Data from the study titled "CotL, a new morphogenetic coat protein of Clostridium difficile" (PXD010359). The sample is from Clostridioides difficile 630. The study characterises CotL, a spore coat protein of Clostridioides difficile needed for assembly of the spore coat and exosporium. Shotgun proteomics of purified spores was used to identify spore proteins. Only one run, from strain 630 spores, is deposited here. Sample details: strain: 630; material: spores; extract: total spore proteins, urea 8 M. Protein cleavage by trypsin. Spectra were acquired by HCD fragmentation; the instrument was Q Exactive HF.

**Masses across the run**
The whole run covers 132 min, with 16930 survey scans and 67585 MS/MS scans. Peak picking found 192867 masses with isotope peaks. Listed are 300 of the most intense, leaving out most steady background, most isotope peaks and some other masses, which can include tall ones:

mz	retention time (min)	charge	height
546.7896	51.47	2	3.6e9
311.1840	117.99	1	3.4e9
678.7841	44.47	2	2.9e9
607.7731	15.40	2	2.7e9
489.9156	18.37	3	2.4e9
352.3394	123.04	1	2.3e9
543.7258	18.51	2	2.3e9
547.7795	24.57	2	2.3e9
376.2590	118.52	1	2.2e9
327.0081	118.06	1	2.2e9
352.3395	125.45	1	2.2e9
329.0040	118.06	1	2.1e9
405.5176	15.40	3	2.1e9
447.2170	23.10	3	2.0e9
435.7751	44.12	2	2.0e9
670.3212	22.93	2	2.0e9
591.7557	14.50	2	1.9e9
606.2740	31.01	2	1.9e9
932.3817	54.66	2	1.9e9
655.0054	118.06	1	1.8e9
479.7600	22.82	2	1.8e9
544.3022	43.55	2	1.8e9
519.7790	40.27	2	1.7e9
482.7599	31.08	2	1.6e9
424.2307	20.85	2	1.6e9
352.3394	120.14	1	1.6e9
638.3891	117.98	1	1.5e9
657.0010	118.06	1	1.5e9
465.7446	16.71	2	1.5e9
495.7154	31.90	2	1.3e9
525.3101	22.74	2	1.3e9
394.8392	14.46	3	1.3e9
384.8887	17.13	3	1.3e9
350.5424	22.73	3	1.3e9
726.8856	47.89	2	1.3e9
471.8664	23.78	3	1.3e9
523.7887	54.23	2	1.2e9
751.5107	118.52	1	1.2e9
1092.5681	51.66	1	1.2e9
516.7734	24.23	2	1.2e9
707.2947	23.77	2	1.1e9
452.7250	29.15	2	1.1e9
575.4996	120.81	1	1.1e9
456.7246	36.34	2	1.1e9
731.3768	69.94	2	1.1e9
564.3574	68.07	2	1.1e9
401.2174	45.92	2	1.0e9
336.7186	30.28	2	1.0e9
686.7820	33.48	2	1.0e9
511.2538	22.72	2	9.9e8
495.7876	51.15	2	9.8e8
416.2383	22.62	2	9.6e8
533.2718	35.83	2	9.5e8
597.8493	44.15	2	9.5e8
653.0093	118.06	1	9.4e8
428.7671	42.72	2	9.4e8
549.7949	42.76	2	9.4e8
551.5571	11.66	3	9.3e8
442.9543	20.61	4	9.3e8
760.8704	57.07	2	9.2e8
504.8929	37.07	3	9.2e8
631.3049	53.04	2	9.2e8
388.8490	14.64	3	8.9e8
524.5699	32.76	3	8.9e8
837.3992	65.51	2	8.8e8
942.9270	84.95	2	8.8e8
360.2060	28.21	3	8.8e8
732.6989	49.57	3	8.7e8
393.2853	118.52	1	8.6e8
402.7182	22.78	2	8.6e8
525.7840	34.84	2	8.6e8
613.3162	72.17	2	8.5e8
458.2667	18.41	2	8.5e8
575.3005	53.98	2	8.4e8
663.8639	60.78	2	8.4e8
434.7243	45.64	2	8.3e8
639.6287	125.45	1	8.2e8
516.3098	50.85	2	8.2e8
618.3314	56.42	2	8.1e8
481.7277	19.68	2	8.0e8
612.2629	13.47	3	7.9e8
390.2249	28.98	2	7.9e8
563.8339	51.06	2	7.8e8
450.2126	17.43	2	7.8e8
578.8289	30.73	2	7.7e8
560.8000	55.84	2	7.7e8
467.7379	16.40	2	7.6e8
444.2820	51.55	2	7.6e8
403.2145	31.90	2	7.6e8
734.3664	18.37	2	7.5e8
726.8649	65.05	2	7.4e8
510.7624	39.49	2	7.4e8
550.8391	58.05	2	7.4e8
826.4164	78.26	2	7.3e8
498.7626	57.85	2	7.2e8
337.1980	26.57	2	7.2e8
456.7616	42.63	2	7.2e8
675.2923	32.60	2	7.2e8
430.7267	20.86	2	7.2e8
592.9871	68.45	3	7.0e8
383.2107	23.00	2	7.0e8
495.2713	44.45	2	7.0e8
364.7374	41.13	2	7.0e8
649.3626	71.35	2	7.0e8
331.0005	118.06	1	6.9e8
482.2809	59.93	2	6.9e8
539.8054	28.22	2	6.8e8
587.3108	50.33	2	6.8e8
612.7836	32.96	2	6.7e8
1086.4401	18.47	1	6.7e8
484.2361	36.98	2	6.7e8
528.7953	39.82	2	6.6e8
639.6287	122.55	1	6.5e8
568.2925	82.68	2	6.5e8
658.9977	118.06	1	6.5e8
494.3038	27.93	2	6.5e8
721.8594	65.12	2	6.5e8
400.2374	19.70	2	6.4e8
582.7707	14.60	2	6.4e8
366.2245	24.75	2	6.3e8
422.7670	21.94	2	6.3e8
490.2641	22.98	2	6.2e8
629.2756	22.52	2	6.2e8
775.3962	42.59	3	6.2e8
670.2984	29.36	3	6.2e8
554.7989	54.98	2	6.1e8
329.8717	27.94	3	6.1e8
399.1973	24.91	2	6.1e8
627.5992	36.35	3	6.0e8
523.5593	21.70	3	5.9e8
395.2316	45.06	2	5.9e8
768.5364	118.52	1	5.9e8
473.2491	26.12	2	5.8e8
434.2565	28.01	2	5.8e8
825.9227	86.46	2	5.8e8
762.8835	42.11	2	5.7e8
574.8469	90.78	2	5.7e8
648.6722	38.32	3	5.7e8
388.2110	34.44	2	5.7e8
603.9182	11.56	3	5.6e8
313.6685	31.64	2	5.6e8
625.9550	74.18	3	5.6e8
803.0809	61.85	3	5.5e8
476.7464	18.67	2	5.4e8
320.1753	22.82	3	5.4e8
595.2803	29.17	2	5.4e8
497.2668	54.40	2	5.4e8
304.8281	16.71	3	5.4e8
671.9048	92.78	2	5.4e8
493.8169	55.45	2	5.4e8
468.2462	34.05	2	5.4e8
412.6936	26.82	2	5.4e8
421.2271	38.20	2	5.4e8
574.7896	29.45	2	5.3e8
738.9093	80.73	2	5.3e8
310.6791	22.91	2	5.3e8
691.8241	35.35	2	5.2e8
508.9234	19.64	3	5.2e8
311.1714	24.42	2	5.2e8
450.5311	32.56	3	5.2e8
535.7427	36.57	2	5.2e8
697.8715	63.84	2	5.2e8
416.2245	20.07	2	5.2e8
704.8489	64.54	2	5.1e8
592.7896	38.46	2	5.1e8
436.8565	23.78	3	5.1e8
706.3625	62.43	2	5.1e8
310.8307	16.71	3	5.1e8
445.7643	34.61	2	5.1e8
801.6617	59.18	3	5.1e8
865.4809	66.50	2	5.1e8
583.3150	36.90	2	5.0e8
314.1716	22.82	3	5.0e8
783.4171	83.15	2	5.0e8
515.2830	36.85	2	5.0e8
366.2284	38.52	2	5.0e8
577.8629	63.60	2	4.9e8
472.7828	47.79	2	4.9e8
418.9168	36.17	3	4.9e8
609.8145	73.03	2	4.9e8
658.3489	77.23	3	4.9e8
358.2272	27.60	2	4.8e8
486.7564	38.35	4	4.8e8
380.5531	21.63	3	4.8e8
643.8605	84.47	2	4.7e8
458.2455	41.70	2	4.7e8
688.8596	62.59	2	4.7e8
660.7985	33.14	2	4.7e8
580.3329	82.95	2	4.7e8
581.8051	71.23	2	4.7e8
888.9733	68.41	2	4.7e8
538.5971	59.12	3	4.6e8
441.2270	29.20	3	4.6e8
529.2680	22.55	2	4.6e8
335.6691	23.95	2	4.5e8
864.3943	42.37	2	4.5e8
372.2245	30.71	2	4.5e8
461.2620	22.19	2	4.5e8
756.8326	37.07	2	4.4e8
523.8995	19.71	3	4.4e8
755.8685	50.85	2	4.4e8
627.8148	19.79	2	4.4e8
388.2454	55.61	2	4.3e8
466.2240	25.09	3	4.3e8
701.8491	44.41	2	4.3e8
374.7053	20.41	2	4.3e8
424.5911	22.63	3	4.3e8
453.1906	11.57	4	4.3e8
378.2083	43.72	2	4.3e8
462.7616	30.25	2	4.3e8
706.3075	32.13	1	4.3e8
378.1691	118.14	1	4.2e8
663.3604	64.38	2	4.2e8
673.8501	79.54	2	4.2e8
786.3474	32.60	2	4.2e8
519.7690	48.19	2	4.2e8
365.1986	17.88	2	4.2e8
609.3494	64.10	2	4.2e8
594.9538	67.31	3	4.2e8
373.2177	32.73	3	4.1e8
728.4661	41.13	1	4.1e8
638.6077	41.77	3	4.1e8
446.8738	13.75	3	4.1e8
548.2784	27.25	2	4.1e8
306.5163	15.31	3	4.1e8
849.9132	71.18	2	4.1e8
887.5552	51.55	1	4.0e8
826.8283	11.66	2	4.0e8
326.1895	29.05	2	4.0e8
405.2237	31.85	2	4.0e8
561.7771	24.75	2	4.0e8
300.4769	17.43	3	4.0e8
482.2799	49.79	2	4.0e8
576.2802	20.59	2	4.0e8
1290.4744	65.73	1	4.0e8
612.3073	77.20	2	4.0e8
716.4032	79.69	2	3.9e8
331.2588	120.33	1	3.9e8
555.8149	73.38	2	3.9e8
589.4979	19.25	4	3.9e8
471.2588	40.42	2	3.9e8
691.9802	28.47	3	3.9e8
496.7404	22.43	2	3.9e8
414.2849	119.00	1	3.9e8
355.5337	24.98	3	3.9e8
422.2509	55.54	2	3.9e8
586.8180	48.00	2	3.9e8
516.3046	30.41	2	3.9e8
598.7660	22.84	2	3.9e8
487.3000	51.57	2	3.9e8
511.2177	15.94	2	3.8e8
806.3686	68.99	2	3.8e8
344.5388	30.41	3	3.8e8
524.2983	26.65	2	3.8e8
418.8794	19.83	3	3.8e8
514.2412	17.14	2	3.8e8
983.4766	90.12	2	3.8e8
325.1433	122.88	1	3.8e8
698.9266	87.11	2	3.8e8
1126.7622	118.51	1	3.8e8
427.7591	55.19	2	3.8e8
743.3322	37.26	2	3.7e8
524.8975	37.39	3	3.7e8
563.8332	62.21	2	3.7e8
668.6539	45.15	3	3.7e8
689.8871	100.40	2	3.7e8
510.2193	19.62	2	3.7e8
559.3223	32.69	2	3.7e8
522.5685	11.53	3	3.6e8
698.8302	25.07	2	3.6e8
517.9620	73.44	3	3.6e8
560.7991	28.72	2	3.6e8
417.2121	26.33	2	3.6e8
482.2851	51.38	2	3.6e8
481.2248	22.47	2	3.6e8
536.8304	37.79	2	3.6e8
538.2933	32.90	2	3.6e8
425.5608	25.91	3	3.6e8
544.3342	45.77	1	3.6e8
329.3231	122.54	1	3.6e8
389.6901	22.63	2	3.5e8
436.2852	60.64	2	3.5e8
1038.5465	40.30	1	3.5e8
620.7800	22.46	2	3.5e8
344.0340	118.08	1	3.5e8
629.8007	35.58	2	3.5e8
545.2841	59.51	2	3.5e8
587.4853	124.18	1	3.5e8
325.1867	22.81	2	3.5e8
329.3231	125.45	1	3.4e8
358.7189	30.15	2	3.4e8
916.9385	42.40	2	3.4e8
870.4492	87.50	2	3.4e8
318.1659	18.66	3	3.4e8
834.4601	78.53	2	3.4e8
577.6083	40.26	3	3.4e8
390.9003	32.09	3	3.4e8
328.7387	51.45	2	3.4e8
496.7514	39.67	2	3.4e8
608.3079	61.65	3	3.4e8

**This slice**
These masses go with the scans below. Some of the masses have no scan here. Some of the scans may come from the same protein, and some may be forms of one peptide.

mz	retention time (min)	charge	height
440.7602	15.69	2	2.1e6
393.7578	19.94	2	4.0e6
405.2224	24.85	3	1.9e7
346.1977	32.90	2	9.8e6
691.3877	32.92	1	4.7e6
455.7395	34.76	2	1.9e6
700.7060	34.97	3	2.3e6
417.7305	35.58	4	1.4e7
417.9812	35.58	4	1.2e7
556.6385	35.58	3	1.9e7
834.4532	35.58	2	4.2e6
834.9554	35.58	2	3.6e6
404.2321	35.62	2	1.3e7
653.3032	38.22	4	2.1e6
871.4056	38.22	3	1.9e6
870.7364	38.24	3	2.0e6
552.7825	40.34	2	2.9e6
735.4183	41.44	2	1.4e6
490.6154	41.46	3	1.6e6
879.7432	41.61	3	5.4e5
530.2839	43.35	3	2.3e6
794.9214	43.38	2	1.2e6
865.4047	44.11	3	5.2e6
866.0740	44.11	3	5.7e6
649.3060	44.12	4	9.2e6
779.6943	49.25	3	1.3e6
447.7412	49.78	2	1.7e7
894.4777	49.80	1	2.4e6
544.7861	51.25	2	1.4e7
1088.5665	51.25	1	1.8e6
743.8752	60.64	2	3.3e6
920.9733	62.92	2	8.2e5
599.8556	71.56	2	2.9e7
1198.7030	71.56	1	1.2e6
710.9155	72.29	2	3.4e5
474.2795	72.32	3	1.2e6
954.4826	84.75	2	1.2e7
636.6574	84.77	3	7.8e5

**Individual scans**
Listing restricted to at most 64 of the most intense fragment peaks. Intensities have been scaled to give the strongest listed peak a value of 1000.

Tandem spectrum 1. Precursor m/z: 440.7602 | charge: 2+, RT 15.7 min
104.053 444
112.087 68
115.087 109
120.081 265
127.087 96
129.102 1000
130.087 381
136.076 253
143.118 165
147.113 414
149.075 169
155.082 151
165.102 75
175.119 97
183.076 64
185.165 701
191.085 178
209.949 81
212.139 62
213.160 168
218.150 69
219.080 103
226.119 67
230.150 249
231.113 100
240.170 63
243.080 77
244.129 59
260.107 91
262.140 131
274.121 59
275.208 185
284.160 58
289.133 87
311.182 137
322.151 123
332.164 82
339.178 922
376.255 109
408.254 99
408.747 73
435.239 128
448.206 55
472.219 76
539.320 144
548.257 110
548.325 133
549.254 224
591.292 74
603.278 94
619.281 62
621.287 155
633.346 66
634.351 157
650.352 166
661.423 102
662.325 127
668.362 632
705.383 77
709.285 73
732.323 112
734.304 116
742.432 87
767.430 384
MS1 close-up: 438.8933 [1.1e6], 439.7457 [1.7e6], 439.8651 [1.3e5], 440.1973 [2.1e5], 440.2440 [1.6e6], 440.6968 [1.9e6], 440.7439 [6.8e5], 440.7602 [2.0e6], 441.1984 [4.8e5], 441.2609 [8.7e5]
First choice: IVEYTKK
Match confidence: firm
Other contenders: none
Assigned peaks:
y1-H2O 129.102
a2 185.165
y5 668.362
y1 147.113
y6 767.430
y1-NH3 130.087
Y immonium 136.076
y2 275.208
b2 213.160
y5-H2O 650.352
y4 539.320
y3 376.255

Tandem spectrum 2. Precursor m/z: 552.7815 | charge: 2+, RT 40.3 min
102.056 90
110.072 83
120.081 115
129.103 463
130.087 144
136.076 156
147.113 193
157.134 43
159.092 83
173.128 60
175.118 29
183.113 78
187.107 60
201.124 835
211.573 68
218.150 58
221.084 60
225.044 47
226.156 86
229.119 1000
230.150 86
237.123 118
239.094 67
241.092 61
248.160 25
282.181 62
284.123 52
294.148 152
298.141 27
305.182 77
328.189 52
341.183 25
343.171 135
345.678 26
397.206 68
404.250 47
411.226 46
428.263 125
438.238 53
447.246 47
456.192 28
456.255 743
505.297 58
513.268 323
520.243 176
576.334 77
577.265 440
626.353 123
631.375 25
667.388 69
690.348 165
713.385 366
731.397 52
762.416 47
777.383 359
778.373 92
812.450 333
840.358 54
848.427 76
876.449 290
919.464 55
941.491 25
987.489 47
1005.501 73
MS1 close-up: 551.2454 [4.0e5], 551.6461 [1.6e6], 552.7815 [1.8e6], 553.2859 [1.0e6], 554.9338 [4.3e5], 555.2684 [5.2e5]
First choice: VEVSLGPEM(+15.99)K
Match confidence: firm
Other contenders: none
Assigned peaks:
b2 229.119
a2 201.124
y1-H2O 129.103
y5 577.265
y7-CH4SO 713.385
y7 777.383
y8-CH4SO 812.450
y5-CH4SO 513.268
y8 876.449
y1 147.113
y4 520.243
y6 690.348
y2 294.148
y1-NH3 130.087
y6-CH4SO 626.353
E immonium 102.056
y2-CH4SO 230.150
y9 1005.501
b4-H2O 397.206
internal VS 187.107
internal GPE 284.123
b3 328.189
y9-H2O 987.489
y6 2+ 345.678
y9-CH4SO 941.491

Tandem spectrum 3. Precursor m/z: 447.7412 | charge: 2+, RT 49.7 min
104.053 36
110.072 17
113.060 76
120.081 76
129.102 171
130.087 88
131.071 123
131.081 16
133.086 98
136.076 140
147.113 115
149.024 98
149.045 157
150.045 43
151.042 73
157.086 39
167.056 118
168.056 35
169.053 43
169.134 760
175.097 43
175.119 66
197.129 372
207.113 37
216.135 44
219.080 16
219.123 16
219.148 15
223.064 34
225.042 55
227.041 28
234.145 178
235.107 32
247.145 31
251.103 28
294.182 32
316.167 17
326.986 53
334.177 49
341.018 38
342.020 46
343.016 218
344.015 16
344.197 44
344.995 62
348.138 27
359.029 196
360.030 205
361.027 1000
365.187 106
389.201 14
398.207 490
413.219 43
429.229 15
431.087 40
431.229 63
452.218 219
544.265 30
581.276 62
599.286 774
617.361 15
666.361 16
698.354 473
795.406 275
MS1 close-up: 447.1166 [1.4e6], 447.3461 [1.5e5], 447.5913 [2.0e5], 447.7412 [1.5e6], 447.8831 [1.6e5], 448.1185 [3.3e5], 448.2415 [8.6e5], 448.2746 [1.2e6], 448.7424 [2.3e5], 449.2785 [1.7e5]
First choice: VPVFSMSK
Match confidence: firm
Other contenders: none
Assigned peaks:
y5 599.286
a2 169.134
y7 2+ 398.207
y6 698.354
b2 197.129
y7 795.406
y4 452.218
y2 234.145
y1-H2O 129.102
y1 147.113
y3 365.187
y1-NH3 130.087
F immonium 120.081
internal PVFS 431.229
y5-H2O 581.276
internal VFS 334.177
internal PVF 344.197
y2-H2O 216.135
internal FS-CO 207.113
M immonium 104.053
internal FS 235.107
internal VF 247.145
internal VFS-H2O 316.167
internal SM 219.080
internal VF-CO 219.148
y7-H2O 2+ 389.201

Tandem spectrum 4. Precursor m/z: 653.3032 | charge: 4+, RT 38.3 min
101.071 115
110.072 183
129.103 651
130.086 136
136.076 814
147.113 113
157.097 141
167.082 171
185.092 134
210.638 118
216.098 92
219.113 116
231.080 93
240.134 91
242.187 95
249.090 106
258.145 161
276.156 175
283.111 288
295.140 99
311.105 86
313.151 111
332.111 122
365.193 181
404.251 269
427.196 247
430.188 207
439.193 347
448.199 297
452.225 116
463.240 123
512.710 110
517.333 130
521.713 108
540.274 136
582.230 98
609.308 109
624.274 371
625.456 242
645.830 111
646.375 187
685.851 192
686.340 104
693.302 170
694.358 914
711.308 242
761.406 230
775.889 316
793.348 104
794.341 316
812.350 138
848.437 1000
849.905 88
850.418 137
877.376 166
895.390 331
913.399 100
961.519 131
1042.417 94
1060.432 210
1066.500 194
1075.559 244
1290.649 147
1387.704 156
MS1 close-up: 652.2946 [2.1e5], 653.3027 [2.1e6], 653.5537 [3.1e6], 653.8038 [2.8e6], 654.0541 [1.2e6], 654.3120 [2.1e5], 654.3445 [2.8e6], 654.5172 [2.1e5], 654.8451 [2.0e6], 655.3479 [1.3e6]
First choice: AGVHSGDSTTM(+15.99)YPSQNISDEIKEK
Match confidence: firm
Other contenders: none
Assigned peaks:
y7 848.437
y12 2+ 694.358
Y immonium 136.076
y1-H2O 129.103
b7 624.274
b10-H2O 895.390
b9-H2O 794.341
y13 2+ 775.889
b10-H2O 2+ 448.199
internal M(+15.99)Y-CO 283.111
y3 404.251
internal PSQN 427.196
y9 1075.559
b8 711.308
y6 761.406
b11 1060.432
y12-NH3 2+ 685.851
y5 646.375
H immonium 110.072
b4 365.193
y2 276.156
internal PS-H2O 167.082
b8-H2O 693.302
y2-H2O 258.145
y12 1387.704
y11 1290.649
internal GV 157.097
b9 812.350
internal PSQNI 540.274
y1-NH3 130.086
internal PS 185.092
y8 961.519
y4 517.333
y12 3+ 463.240
internal SDE 332.111
b5 452.225
a2 101.071
y1 147.113
internal PSQ 313.151
y11 2+ 645.830
b11-H2O 2+ 521.713
internal TM(+15.99) 249.090
b10 913.399
internal PSQ-H2O 295.140
internal IK 242.187
b11-H2O 1042.417
internal TM(+15.99)-H2O 231.080
internal SQ 216.098
internal M(+15.99)Y 311.105

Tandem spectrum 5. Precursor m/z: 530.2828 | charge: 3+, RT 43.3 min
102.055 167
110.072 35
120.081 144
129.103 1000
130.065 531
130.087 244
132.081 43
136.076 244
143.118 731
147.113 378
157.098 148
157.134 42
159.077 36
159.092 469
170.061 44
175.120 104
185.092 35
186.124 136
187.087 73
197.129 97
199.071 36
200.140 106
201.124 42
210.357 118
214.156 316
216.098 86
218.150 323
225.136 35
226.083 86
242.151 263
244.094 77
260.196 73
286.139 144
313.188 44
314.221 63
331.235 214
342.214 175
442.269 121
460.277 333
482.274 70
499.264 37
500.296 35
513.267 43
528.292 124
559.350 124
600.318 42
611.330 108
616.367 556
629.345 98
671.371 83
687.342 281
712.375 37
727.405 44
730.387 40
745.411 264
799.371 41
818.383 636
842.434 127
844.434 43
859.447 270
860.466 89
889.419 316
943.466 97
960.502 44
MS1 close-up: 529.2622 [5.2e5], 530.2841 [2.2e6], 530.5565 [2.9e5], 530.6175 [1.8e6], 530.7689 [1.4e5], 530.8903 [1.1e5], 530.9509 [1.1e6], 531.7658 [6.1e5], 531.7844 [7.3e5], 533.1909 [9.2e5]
First choice: GKGVWTTNEGVEIAK
Match confidence: firm
Other contenders: none
Assigned peaks:
y1-H2O 129.103
y6 616.367
W immonium 159.092
y1 147.113
y4 460.277
y2 218.150
y8 859.447
y7 745.411
y1-NH3 130.087
y3 331.235
b4 342.214
E immonium 102.055
internal GV 157.098
internal EGV 286.139
b2 186.124
y8-NH3 842.434
y5 559.350
b5 528.292
y4-H2O 442.269
b6-H2O 611.330
y2-H2O 200.140
b6 629.345
internal NE-H2O 226.083
internal TN 216.098
internal NE 244.094
a4 314.221
y7-H2O 727.405
y9 960.502
b8 844.434
y2-NH3 201.124
b7 730.387
b7-H2O 712.375
b3-H2O 225.136
a5 500.296

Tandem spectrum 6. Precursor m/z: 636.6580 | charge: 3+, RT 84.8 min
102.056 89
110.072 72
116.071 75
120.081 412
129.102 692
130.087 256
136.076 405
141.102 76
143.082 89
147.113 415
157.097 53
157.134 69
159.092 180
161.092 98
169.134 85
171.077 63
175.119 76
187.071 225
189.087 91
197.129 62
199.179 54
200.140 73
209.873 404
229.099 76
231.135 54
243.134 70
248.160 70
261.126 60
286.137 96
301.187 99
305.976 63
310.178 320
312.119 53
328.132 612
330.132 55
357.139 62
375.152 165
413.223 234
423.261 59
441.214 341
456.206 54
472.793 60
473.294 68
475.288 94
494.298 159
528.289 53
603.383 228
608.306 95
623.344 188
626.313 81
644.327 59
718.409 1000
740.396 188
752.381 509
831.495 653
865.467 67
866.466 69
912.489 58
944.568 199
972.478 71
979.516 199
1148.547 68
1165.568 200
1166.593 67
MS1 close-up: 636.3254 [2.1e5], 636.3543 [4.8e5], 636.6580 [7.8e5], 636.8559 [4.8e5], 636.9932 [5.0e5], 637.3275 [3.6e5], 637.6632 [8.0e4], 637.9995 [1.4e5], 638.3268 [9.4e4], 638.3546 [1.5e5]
First choice: STGEVLGVGENLEEALYK
Match confidence: firm
Other contenders: none
Assigned peaks:
y1-H2O 129.102
y6 752.381
y1 147.113
Y immonium 136.076
y2 310.178
y1-NH3 130.087
y10 1165.568
y8 979.516
y5 623.344
b4 375.152
y4 494.298
a2 161.092
b2 189.087
E immonium 102.056
b7-H2O 626.313
y7 iso1 866.466
y10-NH3 1148.547
y7 865.467
b2-H2O 171.077
b4-H2O 357.139
b7 644.327
y3 423.261
internal EEA 330.132
b5-H2O 456.206
internal EEA-H2O 312.119

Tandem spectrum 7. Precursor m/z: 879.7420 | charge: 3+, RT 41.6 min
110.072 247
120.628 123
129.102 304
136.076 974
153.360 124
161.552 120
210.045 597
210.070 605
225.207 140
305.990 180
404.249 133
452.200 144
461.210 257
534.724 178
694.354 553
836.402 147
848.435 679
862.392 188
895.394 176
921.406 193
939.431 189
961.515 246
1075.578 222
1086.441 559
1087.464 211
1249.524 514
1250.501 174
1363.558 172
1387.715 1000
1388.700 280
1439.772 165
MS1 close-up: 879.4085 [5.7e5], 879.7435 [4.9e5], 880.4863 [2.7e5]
First choice: not identified

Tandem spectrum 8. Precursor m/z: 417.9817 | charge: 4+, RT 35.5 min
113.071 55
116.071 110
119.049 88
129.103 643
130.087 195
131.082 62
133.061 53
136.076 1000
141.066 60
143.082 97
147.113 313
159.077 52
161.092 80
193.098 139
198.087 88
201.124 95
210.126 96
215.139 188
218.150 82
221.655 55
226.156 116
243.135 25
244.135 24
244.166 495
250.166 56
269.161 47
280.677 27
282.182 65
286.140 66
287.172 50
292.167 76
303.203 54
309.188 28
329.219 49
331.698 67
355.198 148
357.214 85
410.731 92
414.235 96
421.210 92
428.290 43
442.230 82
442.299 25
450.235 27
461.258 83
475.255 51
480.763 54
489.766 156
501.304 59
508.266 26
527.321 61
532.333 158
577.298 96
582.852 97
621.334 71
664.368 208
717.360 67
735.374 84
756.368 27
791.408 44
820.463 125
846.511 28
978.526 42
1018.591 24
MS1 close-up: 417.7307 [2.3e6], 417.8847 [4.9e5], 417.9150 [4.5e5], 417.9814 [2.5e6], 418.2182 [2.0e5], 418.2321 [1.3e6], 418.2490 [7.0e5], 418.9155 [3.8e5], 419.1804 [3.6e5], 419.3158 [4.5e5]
First choice: LKDLGYGTGVYKEPK via the M+1 peak
Match confidence: firm
Other contenders: none
Assigned peaks:
Y immonium 136.076
y1-H2O 129.103
y2 244.166
y1 147.113
y5 664.368
y1-NH3 130.087
y9 2+ 489.766
y3-H2O 355.198
y7 820.463
y2-H2O 226.156
internal KDLG 414.235
internal YKE 421.210
y7 2+ 410.731
b3 357.214
y8 2+ 461.258
internal YK 292.167
internal DLG 286.140
internal GT-CO 131.082
b5 527.321
internal GT-H2O 141.066
y4 501.304
y9-H2O 2+ 480.763
internal GT 159.077
a3 329.219
y9 978.526

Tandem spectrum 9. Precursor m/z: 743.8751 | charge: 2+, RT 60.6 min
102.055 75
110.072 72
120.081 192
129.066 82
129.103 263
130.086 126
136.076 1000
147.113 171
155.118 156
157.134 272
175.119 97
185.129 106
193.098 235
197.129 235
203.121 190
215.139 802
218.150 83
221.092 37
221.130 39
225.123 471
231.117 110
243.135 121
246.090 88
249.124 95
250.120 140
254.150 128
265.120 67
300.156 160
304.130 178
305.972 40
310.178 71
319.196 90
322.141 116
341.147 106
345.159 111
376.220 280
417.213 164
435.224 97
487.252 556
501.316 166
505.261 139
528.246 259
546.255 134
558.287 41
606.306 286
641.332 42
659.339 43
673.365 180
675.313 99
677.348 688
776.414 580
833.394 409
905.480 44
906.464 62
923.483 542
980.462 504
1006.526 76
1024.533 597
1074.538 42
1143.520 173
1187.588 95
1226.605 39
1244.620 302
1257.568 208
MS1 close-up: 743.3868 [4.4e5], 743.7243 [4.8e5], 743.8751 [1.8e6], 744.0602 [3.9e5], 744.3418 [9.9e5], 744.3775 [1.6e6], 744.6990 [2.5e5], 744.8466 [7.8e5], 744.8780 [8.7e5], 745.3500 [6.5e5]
First choice: ELGYTFVATEGTAK
Match confidence: firm
Other contenders: none
Assigned peaks:
Y immonium 136.076
a2 215.139
y7 677.348
y10 1024.533
y8 776.414
y5-H2O 487.252
y9 923.483
b2-H2O 225.123
y12 1244.620
y6 606.306
y4 376.220
y1-H2O 129.103
internal GY-CO 193.098
F immonium 120.081
internal GYT-H2O 304.130
y1 147.113
b3 300.156
y5 505.261
b5-H2O 546.255
y1-NH3 130.086
b2 243.135
internal GYT 322.141
internal LGYT 435.224
y11 1187.588
internal TF 249.124
y3 319.196
y2 218.150
y10-H2O 1006.526
a1 102.055
internal YT 265.120
y9-NH3 906.464
y9-H2O 905.480
y7-H2O 659.339
y12-H2O 1226.605
internal TF-CO 221.130
internal GY 221.092
Further peaks fit a co-eluting peptide: VMNYFC(+57.02)GDVQVR (2+, m/z 744.34): y1 175.119, b2 231.117, b3 345.159, y4 501.316, y6 673.365, y7 833.394, y8 980.462, y9 1143.520, y10 1257.568

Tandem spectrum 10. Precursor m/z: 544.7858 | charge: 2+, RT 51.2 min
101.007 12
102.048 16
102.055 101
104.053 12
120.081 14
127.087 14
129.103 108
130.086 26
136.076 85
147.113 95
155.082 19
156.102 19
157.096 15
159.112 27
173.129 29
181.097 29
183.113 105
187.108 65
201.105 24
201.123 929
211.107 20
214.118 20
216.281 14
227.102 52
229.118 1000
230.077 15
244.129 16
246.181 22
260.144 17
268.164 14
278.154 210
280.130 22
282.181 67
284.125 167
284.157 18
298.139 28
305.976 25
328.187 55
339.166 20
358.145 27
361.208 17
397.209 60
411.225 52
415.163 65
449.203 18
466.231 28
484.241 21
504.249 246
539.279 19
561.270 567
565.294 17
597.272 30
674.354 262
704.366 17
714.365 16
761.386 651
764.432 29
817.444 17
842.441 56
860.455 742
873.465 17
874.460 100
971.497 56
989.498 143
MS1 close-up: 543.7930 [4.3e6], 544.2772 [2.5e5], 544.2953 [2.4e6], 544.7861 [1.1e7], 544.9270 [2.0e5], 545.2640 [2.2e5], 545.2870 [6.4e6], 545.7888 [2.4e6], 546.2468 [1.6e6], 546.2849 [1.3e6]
Relative to scan 2, this peptide measures about 15.99 Da lighter. Recurring here: scan 2's b2, b3 and y1. Moved by the same mass: that scan's y2 to 278.154, y4 to 504.249, y5 to 561.270, y6 to 674.354, y7 to 761.386.
First choice: VEVSLGPEMK
Match confidence: firm
Other contenders: none
Assigned peaks:
b2 229.118
a2 201.123
y8 860.455
y7 761.386
y5 561.270
y6 674.354
y4 504.249
y2 278.154
internal GPE 284.125
y9 989.498
y1-H2O 129.103
E immonium 102.055
y1 147.113
internal VS 187.108
internal GPEM 415.163
b4-H2O 397.209
y8-H2O 842.441
b3 328.187
internal PE 227.102
internal PEM 358.145
internal VS-CO 159.112
y1-NH3 130.086
b2-H2O 211.107
internal GP 155.082
y2-H2O 260.144
internal GP-CO 127.087
internal LGP 268.164
M immonium 104.053

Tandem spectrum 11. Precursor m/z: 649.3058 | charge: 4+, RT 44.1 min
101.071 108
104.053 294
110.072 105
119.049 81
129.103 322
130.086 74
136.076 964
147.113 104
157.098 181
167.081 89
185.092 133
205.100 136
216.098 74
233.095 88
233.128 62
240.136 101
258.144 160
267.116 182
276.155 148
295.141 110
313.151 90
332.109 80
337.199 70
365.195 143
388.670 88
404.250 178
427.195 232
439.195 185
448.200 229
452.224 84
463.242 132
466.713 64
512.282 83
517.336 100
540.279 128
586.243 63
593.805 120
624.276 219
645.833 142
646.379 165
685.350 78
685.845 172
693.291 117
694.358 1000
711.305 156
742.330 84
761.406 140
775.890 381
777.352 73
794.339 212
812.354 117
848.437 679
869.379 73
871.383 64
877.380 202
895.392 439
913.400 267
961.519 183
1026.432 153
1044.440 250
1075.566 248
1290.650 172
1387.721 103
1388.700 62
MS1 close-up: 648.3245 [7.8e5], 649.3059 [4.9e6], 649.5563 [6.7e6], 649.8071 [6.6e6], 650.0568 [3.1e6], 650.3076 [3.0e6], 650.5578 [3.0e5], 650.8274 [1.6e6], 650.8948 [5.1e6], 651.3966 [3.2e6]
Compared with scan 4, the neutral mass is about 15.99 Da lighter. Recurring here: scan 4's y8, y9, y11, y11 2+, y12, y12 2+, y12 3+ and y13 2+. Shifted by that mass: scan 4's b11 to 1044.440.
First choice: AGVHSGDSTTMYPSQNISDEIKEK
Match confidence: firm
Other contenders: none
Assigned peaks:
y12 2+ 694.358
Y immonium 136.076
y7 848.437
b10-H2O 895.392
y13 2+ 775.890
y1-H2O 129.103
M immonium 104.053
b10 913.400
b11 1044.440
y9 1075.566
internal PSQN 427.195
b10-H2O 2+ 448.200
b7 624.276
b9-H2O 794.339
y8 961.519
internal GV 157.098
y3 404.250
y12-NH3 2+ 685.845
y11 1290.650
y5 646.379
y2-H2O 258.144
b8 711.305
b11-H2O 1026.432
y2 276.155
b4 365.195
y11 2+ 645.833
y6 761.406
internal TM-CO 205.100
internal PS 185.092
y12 3+ 463.242
internal PSQNI 540.279
y10-NH3 2+ 593.805
b9 812.354
b8-H2O 693.291
internal PSQ-H2O 295.141
a2 101.071
H immonium 110.072
y1 147.113
y12 1387.721
y4 517.336
internal PSQ 313.151
internal PS-H2O 167.081
internal TM 233.095
b5 452.224
internal SDE 332.109
y12-H2O 2+ 685.350
y1-NH3 130.086
internal SQ 216.098
a4 337.199

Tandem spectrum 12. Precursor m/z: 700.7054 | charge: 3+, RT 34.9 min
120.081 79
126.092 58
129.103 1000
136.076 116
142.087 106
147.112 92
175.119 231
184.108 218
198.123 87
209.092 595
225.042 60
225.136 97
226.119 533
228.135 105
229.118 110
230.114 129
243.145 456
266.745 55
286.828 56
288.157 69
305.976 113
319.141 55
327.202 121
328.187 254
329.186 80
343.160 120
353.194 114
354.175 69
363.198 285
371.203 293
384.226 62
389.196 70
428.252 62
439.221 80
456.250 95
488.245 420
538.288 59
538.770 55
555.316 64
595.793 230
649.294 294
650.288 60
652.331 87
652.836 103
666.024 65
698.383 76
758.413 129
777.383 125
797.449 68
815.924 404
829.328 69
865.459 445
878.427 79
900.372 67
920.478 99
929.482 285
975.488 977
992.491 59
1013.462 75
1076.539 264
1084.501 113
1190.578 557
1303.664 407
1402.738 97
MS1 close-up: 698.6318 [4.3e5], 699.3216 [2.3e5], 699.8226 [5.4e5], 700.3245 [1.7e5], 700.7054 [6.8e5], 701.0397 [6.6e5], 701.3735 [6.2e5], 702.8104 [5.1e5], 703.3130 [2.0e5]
First choice: NKQVDIVINTPTKGNDSTR
Match confidence: firm
Other contenders: none
Assigned peaks:
y9 975.488
y11 1190.578
b2-NH3 226.119
b2 243.145
y16 2+ 865.459
y9 2+ 488.245
y12 1303.664
y15 2+ 815.924
y6 649.294
b3 371.203
y3 363.198
y17 2+ 929.482
y10 1076.539
internal VDI 328.187
y1 175.119
y11 2+ 595.793
y14 2+ 758.413
y7 777.383
internal VIN 327.202
internal QVD 343.160
b3-H2O 353.194
internal DI 229.118
internal QV 228.135
y12 2+ iso1 652.836
y17-H2O 2+ 920.478
y13 1402.738
b2-H2O 225.136
y12 2+ 652.331
y8 878.427
b6 698.383
y7 2+ 389.196
b3-NH3 354.175
b7 797.449
internal VINT 428.252
internal PTKG 384.226
y10 2+ 538.770

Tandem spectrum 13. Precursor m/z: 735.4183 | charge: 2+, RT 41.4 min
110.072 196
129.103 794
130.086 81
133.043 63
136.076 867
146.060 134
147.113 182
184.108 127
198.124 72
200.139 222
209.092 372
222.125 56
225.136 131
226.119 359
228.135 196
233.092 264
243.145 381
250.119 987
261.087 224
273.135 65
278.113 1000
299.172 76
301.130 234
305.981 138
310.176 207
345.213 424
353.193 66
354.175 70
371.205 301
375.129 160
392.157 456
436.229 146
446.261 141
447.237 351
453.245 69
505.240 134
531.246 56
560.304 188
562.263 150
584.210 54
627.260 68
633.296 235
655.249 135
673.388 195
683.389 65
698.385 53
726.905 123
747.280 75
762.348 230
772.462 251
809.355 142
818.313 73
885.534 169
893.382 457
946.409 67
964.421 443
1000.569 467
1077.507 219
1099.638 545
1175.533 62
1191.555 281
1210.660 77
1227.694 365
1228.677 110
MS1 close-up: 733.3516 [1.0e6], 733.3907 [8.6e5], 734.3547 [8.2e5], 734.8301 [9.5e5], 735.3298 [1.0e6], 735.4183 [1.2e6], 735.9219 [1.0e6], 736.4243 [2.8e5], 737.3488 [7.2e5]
Compared with scan 12, the neutral mass is about 630.27 Da lighter. Shared peaks include that scan's b2, b3 and b6. Shifted by that mass: that scan's y7 to 147.113 (y1 here), y9 to 345.213 (y3 here), y10 to 446.261 (y4 here), y11 to 560.304 (y5 here), y12 to 673.388 (y6 here).
First choice: NKQVDIVINTPTK
Match confidence: firm
Other contenders: none
Assigned peaks:
y1-H2O 129.103
y10 1099.638
y9 1000.569
y3 345.213
b2 243.145
y11 1227.694
b2-NH3 226.119
b3 371.205
y7 772.462
y6 673.388
y5 560.304
y1 147.113
y8 885.534
y4 446.261
b2-H2O 225.136
precursor-NH3 2+ 726.905
y1-NH3 130.086
y11-NH3 1210.660
b3-NH3 354.175
b4-NH3 453.245
b3-H2O 353.193
b6 698.385

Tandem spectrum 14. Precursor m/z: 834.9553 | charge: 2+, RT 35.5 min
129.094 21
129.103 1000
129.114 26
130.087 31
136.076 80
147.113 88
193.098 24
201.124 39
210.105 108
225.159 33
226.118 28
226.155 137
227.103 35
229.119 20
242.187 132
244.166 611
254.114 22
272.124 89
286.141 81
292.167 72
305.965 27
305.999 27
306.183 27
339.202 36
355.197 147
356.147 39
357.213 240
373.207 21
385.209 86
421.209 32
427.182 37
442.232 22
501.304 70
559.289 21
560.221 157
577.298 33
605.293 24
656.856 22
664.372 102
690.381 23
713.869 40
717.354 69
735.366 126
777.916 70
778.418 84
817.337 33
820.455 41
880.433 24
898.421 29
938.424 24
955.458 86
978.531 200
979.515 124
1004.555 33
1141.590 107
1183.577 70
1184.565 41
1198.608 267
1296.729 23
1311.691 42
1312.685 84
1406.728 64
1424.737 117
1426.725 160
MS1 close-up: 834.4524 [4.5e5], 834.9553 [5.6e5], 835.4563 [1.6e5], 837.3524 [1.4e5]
First choice: LKDLGYGTGVYKEPK via the M+1 peak
Match confidence: firm
Other contenders: none
Assigned peaks:
y1-H2O 129.103
y2 244.166
y11 1198.608
b3 357.213
y9 978.531
y13 1426.725
y3-H2O 355.197
y2-H2O 226.155
b2 242.187
b13 1424.737
y10 1141.590
y5 664.372
y1 147.113
y14 2+ iso1 778.418
y12 iso1 1312.685
internal DLG 286.141
Y immonium 136.076
internal YK 292.167
y14 2+ 777.916
y4 501.304
b13-H2O 1406.728
y12 1311.691
y7 820.455
y13 2+ 713.869
internal DL-CO 201.124
b3-H2O 339.202
internal EP 227.103
b10 1004.555
b2-NH3 225.159
internal YKE 421.209
y1-NH3 130.087
b6 690.381
y3 373.207
internal DL 229.119

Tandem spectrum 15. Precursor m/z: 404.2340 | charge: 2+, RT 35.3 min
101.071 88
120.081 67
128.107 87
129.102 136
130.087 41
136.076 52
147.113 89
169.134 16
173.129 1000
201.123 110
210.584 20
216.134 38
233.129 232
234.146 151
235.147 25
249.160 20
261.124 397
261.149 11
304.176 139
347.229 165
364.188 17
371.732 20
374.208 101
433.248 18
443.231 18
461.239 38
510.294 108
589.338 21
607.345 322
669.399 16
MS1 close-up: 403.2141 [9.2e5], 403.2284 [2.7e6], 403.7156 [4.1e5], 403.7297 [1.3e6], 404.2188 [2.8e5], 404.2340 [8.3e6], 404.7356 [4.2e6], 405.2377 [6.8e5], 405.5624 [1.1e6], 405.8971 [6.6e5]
First choice: TVPYISK
Match confidence: firm
Other contenders: none
Assigned peaks:
a2 173.129
internal PY 261.124
y5 607.345
internal PY-CO 233.129
y3 347.229
y2 234.146
y5 2+ 304.176
y1-H2O 129.102
b2 201.123
y4 510.294
internal PYI 374.208
y1 147.113
Y immonium 136.076
y1-NH3 130.087
y2-H2O 216.134
b4 461.239
y5-H2O 589.338
b4-H2O 443.231
a4 433.248
internal YIS 364.188

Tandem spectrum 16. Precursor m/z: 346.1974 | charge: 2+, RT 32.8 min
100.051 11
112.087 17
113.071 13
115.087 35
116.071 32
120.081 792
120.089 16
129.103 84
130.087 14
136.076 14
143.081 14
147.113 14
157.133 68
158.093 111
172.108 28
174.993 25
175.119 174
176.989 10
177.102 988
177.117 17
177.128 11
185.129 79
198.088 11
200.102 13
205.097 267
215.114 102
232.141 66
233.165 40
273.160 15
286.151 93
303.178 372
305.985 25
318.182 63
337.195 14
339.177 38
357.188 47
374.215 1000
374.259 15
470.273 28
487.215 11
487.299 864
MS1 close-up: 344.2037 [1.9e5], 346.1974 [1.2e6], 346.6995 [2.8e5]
First choice: GFLAAGR
Match confidence: firm
Other contenders: none
Assigned peaks:
y4 374.215
a2 177.102
y5 487.299
F immonium 120.081
y3 303.178
b2 205.097
y1 175.119
y1-NH3 158.093
y2-NH3 215.114
y3-NH3 286.151
internal LA 185.129
internal LA-CO 157.133
y2 232.141
b3 318.182
y4-NH3 357.188
internal AA-CO 115.087
y5-NH3 470.273
R-NH3 immonium 112.087
internal AA 143.081
precursor-H2O 2+ 337.195
internal AAG 200.102

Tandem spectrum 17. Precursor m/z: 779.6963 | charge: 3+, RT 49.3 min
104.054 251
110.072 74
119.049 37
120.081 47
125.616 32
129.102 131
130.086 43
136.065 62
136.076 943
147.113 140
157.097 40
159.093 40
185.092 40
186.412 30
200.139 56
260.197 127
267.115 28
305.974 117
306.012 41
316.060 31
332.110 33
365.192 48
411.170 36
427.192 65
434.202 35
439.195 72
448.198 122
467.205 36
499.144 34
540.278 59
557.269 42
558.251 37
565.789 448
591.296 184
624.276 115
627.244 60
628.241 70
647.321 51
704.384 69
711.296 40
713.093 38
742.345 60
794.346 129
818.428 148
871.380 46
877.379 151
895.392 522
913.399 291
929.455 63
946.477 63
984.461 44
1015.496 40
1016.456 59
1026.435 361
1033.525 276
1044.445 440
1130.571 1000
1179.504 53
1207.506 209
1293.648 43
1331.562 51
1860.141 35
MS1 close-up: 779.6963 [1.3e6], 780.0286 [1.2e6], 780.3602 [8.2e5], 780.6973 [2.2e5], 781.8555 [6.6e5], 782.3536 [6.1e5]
Against scan 11, this peptide measures about 257.13 Da lighter. Recurring here: that scan's b4, b7, b8, b10, b11 and y1. Moved by the same mass: that scan's y7 to 591.296 (y5 here), y8 to 704.384 (y6 here), y9 to 818.428 (y7 here), y11 to 1033.525 (y9 here), y12 to 1130.571 (y10 here).
First choice: AGVHSGDSTTMYPSQNISDEIK
Match confidence: firm
Other contenders: none
Assigned peaks:
y10 1130.571
Y immonium 136.076
b10-H2O 895.392
y10 2+ 565.789
b11 1044.445
b11-H2O 1026.435
b10 913.399
y9 1033.525
M immonium 104.054
b12 1207.506
y5 591.296
y7 818.428
y1 147.113
y1-H2O 129.102
b9-H2O 794.346
y2 260.197
b10-H2O 2+ 448.198
b7 624.276
H immonium 110.072
y6 704.384
internal PSQN 427.192
y8 946.477
y8-NH3 929.455
internal PSQNI 540.278
a3 200.139
a12 1179.504
y11 2+ 647.321
b4 365.192
y11 1293.648
y1-NH3 130.086
y10-NH3 2+ 557.269
internal PS 185.092
internal GV 157.097
y9-H2O 1015.496
b8 711.296
internal SDE 332.110

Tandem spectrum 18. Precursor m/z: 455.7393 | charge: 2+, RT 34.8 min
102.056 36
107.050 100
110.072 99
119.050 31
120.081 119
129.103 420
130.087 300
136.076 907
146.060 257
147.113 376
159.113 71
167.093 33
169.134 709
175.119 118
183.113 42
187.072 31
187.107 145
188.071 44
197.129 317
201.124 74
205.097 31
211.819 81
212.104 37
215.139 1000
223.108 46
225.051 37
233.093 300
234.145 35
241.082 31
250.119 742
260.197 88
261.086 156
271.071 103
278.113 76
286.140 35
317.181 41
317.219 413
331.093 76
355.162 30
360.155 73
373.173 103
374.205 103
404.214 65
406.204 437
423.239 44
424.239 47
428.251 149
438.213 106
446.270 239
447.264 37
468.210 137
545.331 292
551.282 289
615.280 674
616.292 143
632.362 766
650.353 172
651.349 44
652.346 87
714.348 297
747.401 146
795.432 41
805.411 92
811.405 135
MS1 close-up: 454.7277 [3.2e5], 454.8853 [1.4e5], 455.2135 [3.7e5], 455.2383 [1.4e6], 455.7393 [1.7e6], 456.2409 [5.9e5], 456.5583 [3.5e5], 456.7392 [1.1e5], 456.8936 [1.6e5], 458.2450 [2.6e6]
Relative to scan 3, the neutral mass is about 16.00 Da heavier. Recurring here: that scan's b2, y1 and y2. Moved by the same mass, divided by the ion's charge: that scan's y4 to 468.210, y5 to 615.280, y6 to 714.348, y7 to 811.405, y7 2+ to 406.204.
First choice: VPVFSM(+15.99)SK
Match confidence: good
Other contenders: none
Assigned peaks:
a2 169.134
y5 615.280
y7 2+ 406.204
y1-H2O 129.103
y1 147.113
b2 197.129
y1-NH3 130.087
y6 714.348
y5-CH4SO 551.282
y6-CH4SO 650.353
y7-CH4SO 747.401
y4 468.210
y7 811.405
F immonium 120.081
y7-CH4SO 2+ 374.205
y4-CH4SO 404.214
y3-CH4SO 317.181
y2 234.145

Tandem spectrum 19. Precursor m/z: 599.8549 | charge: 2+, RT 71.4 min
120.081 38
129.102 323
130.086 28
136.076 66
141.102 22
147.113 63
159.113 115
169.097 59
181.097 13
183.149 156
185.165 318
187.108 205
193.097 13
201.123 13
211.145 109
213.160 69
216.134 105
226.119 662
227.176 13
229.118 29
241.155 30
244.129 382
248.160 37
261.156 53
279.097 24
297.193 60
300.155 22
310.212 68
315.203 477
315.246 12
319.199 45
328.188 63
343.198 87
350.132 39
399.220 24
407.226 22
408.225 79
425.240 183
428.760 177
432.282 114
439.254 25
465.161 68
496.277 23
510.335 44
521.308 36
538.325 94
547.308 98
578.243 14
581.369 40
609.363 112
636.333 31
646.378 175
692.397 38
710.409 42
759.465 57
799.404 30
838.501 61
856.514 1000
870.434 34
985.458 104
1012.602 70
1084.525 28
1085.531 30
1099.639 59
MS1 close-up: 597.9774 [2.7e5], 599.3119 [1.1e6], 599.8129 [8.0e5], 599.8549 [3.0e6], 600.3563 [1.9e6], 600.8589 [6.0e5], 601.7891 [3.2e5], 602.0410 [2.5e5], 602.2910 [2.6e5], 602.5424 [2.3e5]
First choice: VSGVPIVDLATK
Match confidence: firm
Other contenders: none
Assigned peaks:
y8 856.514
b3-H2O 226.119
a4 315.203
b3 244.129
y1-H2O 129.102
internal IV-CO 185.165
b2 187.108
internal PIVD 425.240
y8 2+ 428.760
y6 646.378
internal PI-CO 183.149
a2 159.113
y4 432.282
internal PIVDLA 609.363
internal PI 211.145
a3 216.134
y5 547.308
internal PIVDL 538.325
b4 343.198
y10 1012.602
internal IV 213.160
internal VPI 310.212
internal IVD 328.188
y1 147.113
y8-H2O 838.501
b2-H2O 169.097
y11 1099.639
y7 759.465
y3 319.199
y2 248.160
internal DL 229.118
y1-NH3 130.086
internal DLA 300.155
internal DL-CO 201.123

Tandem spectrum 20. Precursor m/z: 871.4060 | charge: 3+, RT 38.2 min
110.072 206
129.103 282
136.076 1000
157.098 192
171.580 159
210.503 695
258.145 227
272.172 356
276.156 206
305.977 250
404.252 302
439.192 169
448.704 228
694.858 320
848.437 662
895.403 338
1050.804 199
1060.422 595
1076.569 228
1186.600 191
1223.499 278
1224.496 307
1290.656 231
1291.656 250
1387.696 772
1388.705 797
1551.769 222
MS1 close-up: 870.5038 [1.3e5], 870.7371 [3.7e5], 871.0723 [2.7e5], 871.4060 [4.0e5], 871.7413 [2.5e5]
First choice: AGVHSGDSTTM(+15.99)YPSQNISDEIKEK via the M+2 peak
Match confidence: good
Other contenders: none
Assigned peaks:
Y immonium 136.076
y12 iso1 1388.705
y12 1387.696
y7 848.437
b11 1060.422
b10-H2O 895.403
b12 iso1 1224.496
y3 404.252
y1-H2O 129.103
b12 1223.499
y11 iso1 1291.656
y11 1290.656
y2-H2O 258.145
H immonium 110.072
y2 276.156
internal GV 157.098
y10-NH3 1186.600

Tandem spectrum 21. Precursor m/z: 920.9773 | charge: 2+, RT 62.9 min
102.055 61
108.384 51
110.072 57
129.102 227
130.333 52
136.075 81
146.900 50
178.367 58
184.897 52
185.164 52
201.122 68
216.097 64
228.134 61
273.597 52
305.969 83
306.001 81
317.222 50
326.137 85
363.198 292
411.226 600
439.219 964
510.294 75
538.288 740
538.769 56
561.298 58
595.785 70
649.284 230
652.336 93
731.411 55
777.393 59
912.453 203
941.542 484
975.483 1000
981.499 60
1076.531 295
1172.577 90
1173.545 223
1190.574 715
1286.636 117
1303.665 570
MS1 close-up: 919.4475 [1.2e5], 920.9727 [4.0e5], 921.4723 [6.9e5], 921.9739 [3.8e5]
Relative to scan 12, the neutral mass is about 259.15 Da lighter. The peaks in common include that scan's y7, y9, y10, y10 2+, y11, y11 2+, y12 and y12 2+. Moved by the same mass: that scan's b6 to 439.219 (b4 here), b7 to 538.288 (b5 here).
First choice: (-17.03)-QVDIVINTPTKGNDSTR
Match confidence: firm
Other contenders: none
Assigned peaks:
y9 975.483
b4 439.219
b5 538.288
y11 1190.574
a4 411.226
y12 1303.665
y10 1076.531
y3 363.198
y6 649.284
y11-NH3 1173.545
precursor-NH3 2+ 912.453
y12-NH3 1286.636
y12 2+ 652.336
y11-H2O 1172.577
b3 326.137
a5 510.294
y11 2+ 595.785
internal NT 216.097
internal IN 228.134
y7 777.393
y10 2+ 538.769

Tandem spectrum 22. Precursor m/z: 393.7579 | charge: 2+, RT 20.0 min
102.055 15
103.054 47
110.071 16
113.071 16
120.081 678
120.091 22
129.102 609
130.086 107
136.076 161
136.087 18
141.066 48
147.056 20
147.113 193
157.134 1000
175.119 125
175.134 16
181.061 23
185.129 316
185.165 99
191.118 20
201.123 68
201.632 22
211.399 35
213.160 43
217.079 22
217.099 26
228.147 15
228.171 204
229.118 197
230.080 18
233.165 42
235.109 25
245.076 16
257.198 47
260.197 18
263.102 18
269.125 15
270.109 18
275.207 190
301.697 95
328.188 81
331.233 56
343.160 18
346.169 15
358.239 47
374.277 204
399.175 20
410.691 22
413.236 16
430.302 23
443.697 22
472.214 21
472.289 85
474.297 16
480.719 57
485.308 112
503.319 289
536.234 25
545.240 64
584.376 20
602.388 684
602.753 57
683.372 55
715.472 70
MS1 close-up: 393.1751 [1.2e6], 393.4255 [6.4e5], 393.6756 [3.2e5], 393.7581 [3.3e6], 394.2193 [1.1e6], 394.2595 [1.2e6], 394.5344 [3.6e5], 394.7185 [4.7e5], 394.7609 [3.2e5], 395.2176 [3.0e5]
First choice: ALVEVKK
Match confidence: firm
Other contenders: none
Assigned peaks:
a2 157.134
y5 602.388
y1-H2O 129.102
b2 185.129
y4 503.319
internal VK 228.171
y3 374.277
internal VE 229.118
y1 147.113
y2 275.207
y4-H2O 485.308
y1-NH3 130.086
internal LV-CO 185.165
y5 2+ 301.697
internal VEV 328.188
y6 715.472
internal VE-CO 201.123
y2-H2O 257.198
y6 2+ 358.239
internal LV 213.160
y5-H2O 584.376
b4 413.236
E immonium 102.055

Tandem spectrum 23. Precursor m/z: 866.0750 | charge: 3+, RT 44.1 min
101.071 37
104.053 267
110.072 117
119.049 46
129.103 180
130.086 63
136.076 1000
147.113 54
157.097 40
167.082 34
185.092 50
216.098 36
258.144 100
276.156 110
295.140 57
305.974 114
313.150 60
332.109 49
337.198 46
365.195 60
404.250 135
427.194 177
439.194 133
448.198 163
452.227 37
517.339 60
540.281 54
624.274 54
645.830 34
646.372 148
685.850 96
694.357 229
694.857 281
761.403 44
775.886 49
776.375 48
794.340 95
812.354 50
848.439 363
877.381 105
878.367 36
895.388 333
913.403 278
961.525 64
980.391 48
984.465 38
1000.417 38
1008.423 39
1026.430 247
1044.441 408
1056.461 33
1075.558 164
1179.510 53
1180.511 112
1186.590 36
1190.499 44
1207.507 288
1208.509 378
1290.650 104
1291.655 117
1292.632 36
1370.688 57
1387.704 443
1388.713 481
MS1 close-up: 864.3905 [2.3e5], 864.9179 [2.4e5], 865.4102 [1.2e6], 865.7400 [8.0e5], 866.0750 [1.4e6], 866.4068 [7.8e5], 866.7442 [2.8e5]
First choice: AGVHSGDSTTMYPSQNISDEIKEK via the M+2 peak
Match confidence: firm
Other contenders: none
Assigned peaks:
Y immonium 136.076
y12 iso1 1388.713
y12 1387.704
b11 1044.441
b12 iso1 1208.509
y7 848.439
b10-H2O 895.388
b12 1207.507
y12 2+ iso1 694.857
b10 913.403
M immonium 104.053
b11-H2O 1026.430
y12 2+ 694.357
y1-H2O 129.103
internal PSQN 427.194
y9 1075.558
b10-H2O 2+ 448.198
y5 646.372
y3 404.250
y11 iso1 1291.655
H immonium 110.072
a12 iso1 1180.511
y2 276.156
y11 1290.650
y2-H2O 258.144
y12-NH3 2+ 685.850
b9-H2O 794.340
y8 961.525
y1-NH3 130.086
internal PSQ 313.150
y4 517.339
b4 365.195
internal PSQ-H2O 295.140
y12-NH3 1370.688
internal PSQNI 540.281
b7 624.274
y1 147.113
a12 1179.510
internal PS 185.092
b9 812.354
y13 2+ 775.886
internal SDE 332.109
a4 337.198
y6 761.403
internal GV 157.097
a2 101.071
b5 452.227
y10-NH3 1186.590
internal SQ 216.098
y11 2+ 645.830
internal PS-H2O 167.082

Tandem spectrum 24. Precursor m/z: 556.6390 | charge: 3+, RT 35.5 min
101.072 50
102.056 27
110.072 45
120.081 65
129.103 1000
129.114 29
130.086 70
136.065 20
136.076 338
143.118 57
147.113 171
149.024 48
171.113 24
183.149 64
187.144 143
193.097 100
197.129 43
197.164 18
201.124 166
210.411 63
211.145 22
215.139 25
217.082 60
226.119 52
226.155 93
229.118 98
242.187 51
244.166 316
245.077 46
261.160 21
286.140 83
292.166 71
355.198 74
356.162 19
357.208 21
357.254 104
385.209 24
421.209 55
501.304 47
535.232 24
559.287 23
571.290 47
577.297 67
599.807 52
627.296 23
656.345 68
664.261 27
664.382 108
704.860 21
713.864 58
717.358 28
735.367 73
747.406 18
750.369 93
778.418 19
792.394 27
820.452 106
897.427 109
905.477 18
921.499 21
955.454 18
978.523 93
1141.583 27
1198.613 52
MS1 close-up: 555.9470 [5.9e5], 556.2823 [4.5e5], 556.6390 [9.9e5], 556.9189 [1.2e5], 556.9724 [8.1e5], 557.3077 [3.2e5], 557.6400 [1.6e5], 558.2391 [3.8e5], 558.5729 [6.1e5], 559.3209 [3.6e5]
First choice: LKDLGYGTGVYKEPK
Match confidence: firm
Other contenders: none
Assigned peaks:
y1-H2O 129.103
Y immonium 136.076
y2 244.166
y1 147.113
y7 820.452
y2-H2O 226.155
y9 978.523
internal DLG 286.140
y3-H2O 355.198
y1-NH3 130.086
y12 2+ 656.345
y13 2+ 713.864
internal YKE 421.209
y11 2+ 599.807
y11 1198.613
b2 242.187
y10 2+ 571.290
y4 501.304
E immonium 102.056
y10 1141.583
y13-H2O 2+ 704.860
y8 921.499
b3 357.208
b7 747.406
b9 905.477

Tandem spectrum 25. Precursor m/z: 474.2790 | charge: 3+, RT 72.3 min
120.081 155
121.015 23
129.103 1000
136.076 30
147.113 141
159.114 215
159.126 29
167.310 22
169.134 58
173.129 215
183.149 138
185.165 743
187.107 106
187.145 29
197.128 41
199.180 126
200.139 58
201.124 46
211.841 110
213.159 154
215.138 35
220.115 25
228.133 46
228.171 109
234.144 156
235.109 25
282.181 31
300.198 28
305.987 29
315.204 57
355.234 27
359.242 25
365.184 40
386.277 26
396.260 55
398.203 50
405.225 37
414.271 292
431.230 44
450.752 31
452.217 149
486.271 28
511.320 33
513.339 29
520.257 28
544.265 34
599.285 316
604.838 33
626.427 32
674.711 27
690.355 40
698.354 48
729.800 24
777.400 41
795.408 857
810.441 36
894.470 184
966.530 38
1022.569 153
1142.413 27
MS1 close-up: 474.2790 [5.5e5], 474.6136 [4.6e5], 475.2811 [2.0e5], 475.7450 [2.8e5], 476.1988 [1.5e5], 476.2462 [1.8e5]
Relative to scan 3, this peptide measures about 526.35 Da heavier. The peaks in common include that scan's y1, y2, y3, y4, y5, y6, y7 and y7 2+.
First choice: LVSVKVPVFSMSK
Match confidence: firm
Other contenders: none
Assigned peaks:
y1-H2O 129.103
y7 795.408
a2 185.165
y5 599.285
internal VSVK 414.271
internal VS-CO 159.114
y8 894.470
y2 234.144
F immonium 120.081
b2 213.159
y9 1022.569
y4 452.217
y1 147.113
internal VK 228.171
internal VS 187.107
internal VP-CO 169.134
internal SVK 315.204
y7 2+ 398.203
y6 698.354
internal PVFS 431.230
internal VP 197.128
y7-H2O 777.400
y3 365.184
y11 2+ 604.838
b6 626.427
b3-H2O 282.181
internal FS 235.109

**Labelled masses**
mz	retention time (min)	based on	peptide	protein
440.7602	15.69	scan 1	IVEYTKK	carB1
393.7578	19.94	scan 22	ALVEVKK	carB1
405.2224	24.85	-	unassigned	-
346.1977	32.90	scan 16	GFLAAGR	carB1
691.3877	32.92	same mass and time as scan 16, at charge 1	GFLAAGR	carB1
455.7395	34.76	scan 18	VPVFSM(+15.99)SK	carB1
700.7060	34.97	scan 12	NKQVDIVINTPTKGNDSTR	carB1
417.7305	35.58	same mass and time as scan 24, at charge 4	LKDLGYGTGVYKEPK	carB1
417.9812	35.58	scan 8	LKDLGYGTGVYKEPK via the M+1 peak	carB1
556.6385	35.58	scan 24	LKDLGYGTGVYKEPK	carB1
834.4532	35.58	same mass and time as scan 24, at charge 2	LKDLGYGTGVYKEPK	carB1
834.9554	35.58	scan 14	LKDLGYGTGVYKEPK via the M+1 peak	carB1
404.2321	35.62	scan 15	TVPYISK	carB1
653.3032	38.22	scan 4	AGVHSGDSTTM(+15.99)YPSQNISDEIKEK	carB1
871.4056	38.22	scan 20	AGVHSGDSTTM(+15.99)YPSQNISDEIKEK via the M+2 peak	carB1
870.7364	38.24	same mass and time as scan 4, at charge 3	AGVHSGDSTTM(+15.99)YPSQNISDEIKEK	carB1
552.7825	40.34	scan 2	VEVSLGPEM(+15.99)K	carB1
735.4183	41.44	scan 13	NKQVDIVINTPTK	carB1
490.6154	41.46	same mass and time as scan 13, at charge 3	NKQVDIVINTPTK	carB1
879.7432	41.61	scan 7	unassigned	-
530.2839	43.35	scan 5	GKGVWTTNEGVEIAK	carB1
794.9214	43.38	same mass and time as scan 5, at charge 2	GKGVWTTNEGVEIAK	carB1
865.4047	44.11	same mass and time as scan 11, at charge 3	AGVHSGDSTTMYPSQNISDEIKEK	carB1
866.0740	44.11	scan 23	AGVHSGDSTTMYPSQNISDEIKEK via the M+2 peak	carB1
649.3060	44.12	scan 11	AGVHSGDSTTMYPSQNISDEIKEK	carB1
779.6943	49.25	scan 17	AGVHSGDSTTMYPSQNISDEIK	carB1
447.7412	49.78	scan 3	VPVFSMSK	carB1
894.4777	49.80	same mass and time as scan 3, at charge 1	VPVFSMSK	carB1
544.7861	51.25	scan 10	VEVSLGPEMK	carB1
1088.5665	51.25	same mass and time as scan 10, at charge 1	VEVSLGPEMK	carB1
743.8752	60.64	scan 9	ELGYTFVATEGTAK	carB1
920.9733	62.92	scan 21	(-17.03)-QVDIVINTPTKGNDSTR	carB1
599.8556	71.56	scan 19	VSGVPIVDLATK	carB1
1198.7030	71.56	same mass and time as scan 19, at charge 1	VSGVPIVDLATK	carB1
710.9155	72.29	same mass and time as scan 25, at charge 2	LVSVKVPVFSMSK	carB1
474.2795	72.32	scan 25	LVSVKVPVFSMSK	carB1
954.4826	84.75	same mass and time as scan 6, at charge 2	STGEVLGVGENLEEALYK	carB1
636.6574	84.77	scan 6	STGEVLGVGENLEEALYK	carB1

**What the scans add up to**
- Scans 1, 2, 3, 4, 5, 6, 8, 9, 10, 11, 12, 13, 14, 15, 16, 17, 18, 19, 20, 21, 22, 23, 24 and 25: 17 peptides of Carbamoyl phosphate synthase large chain (carB1, Q181J0). These scans cover residues 687-701, 779-809, 843-861, 868-895, 899-933, 963-976, 1004-1022 and 1047-1053 of its 1068 residues.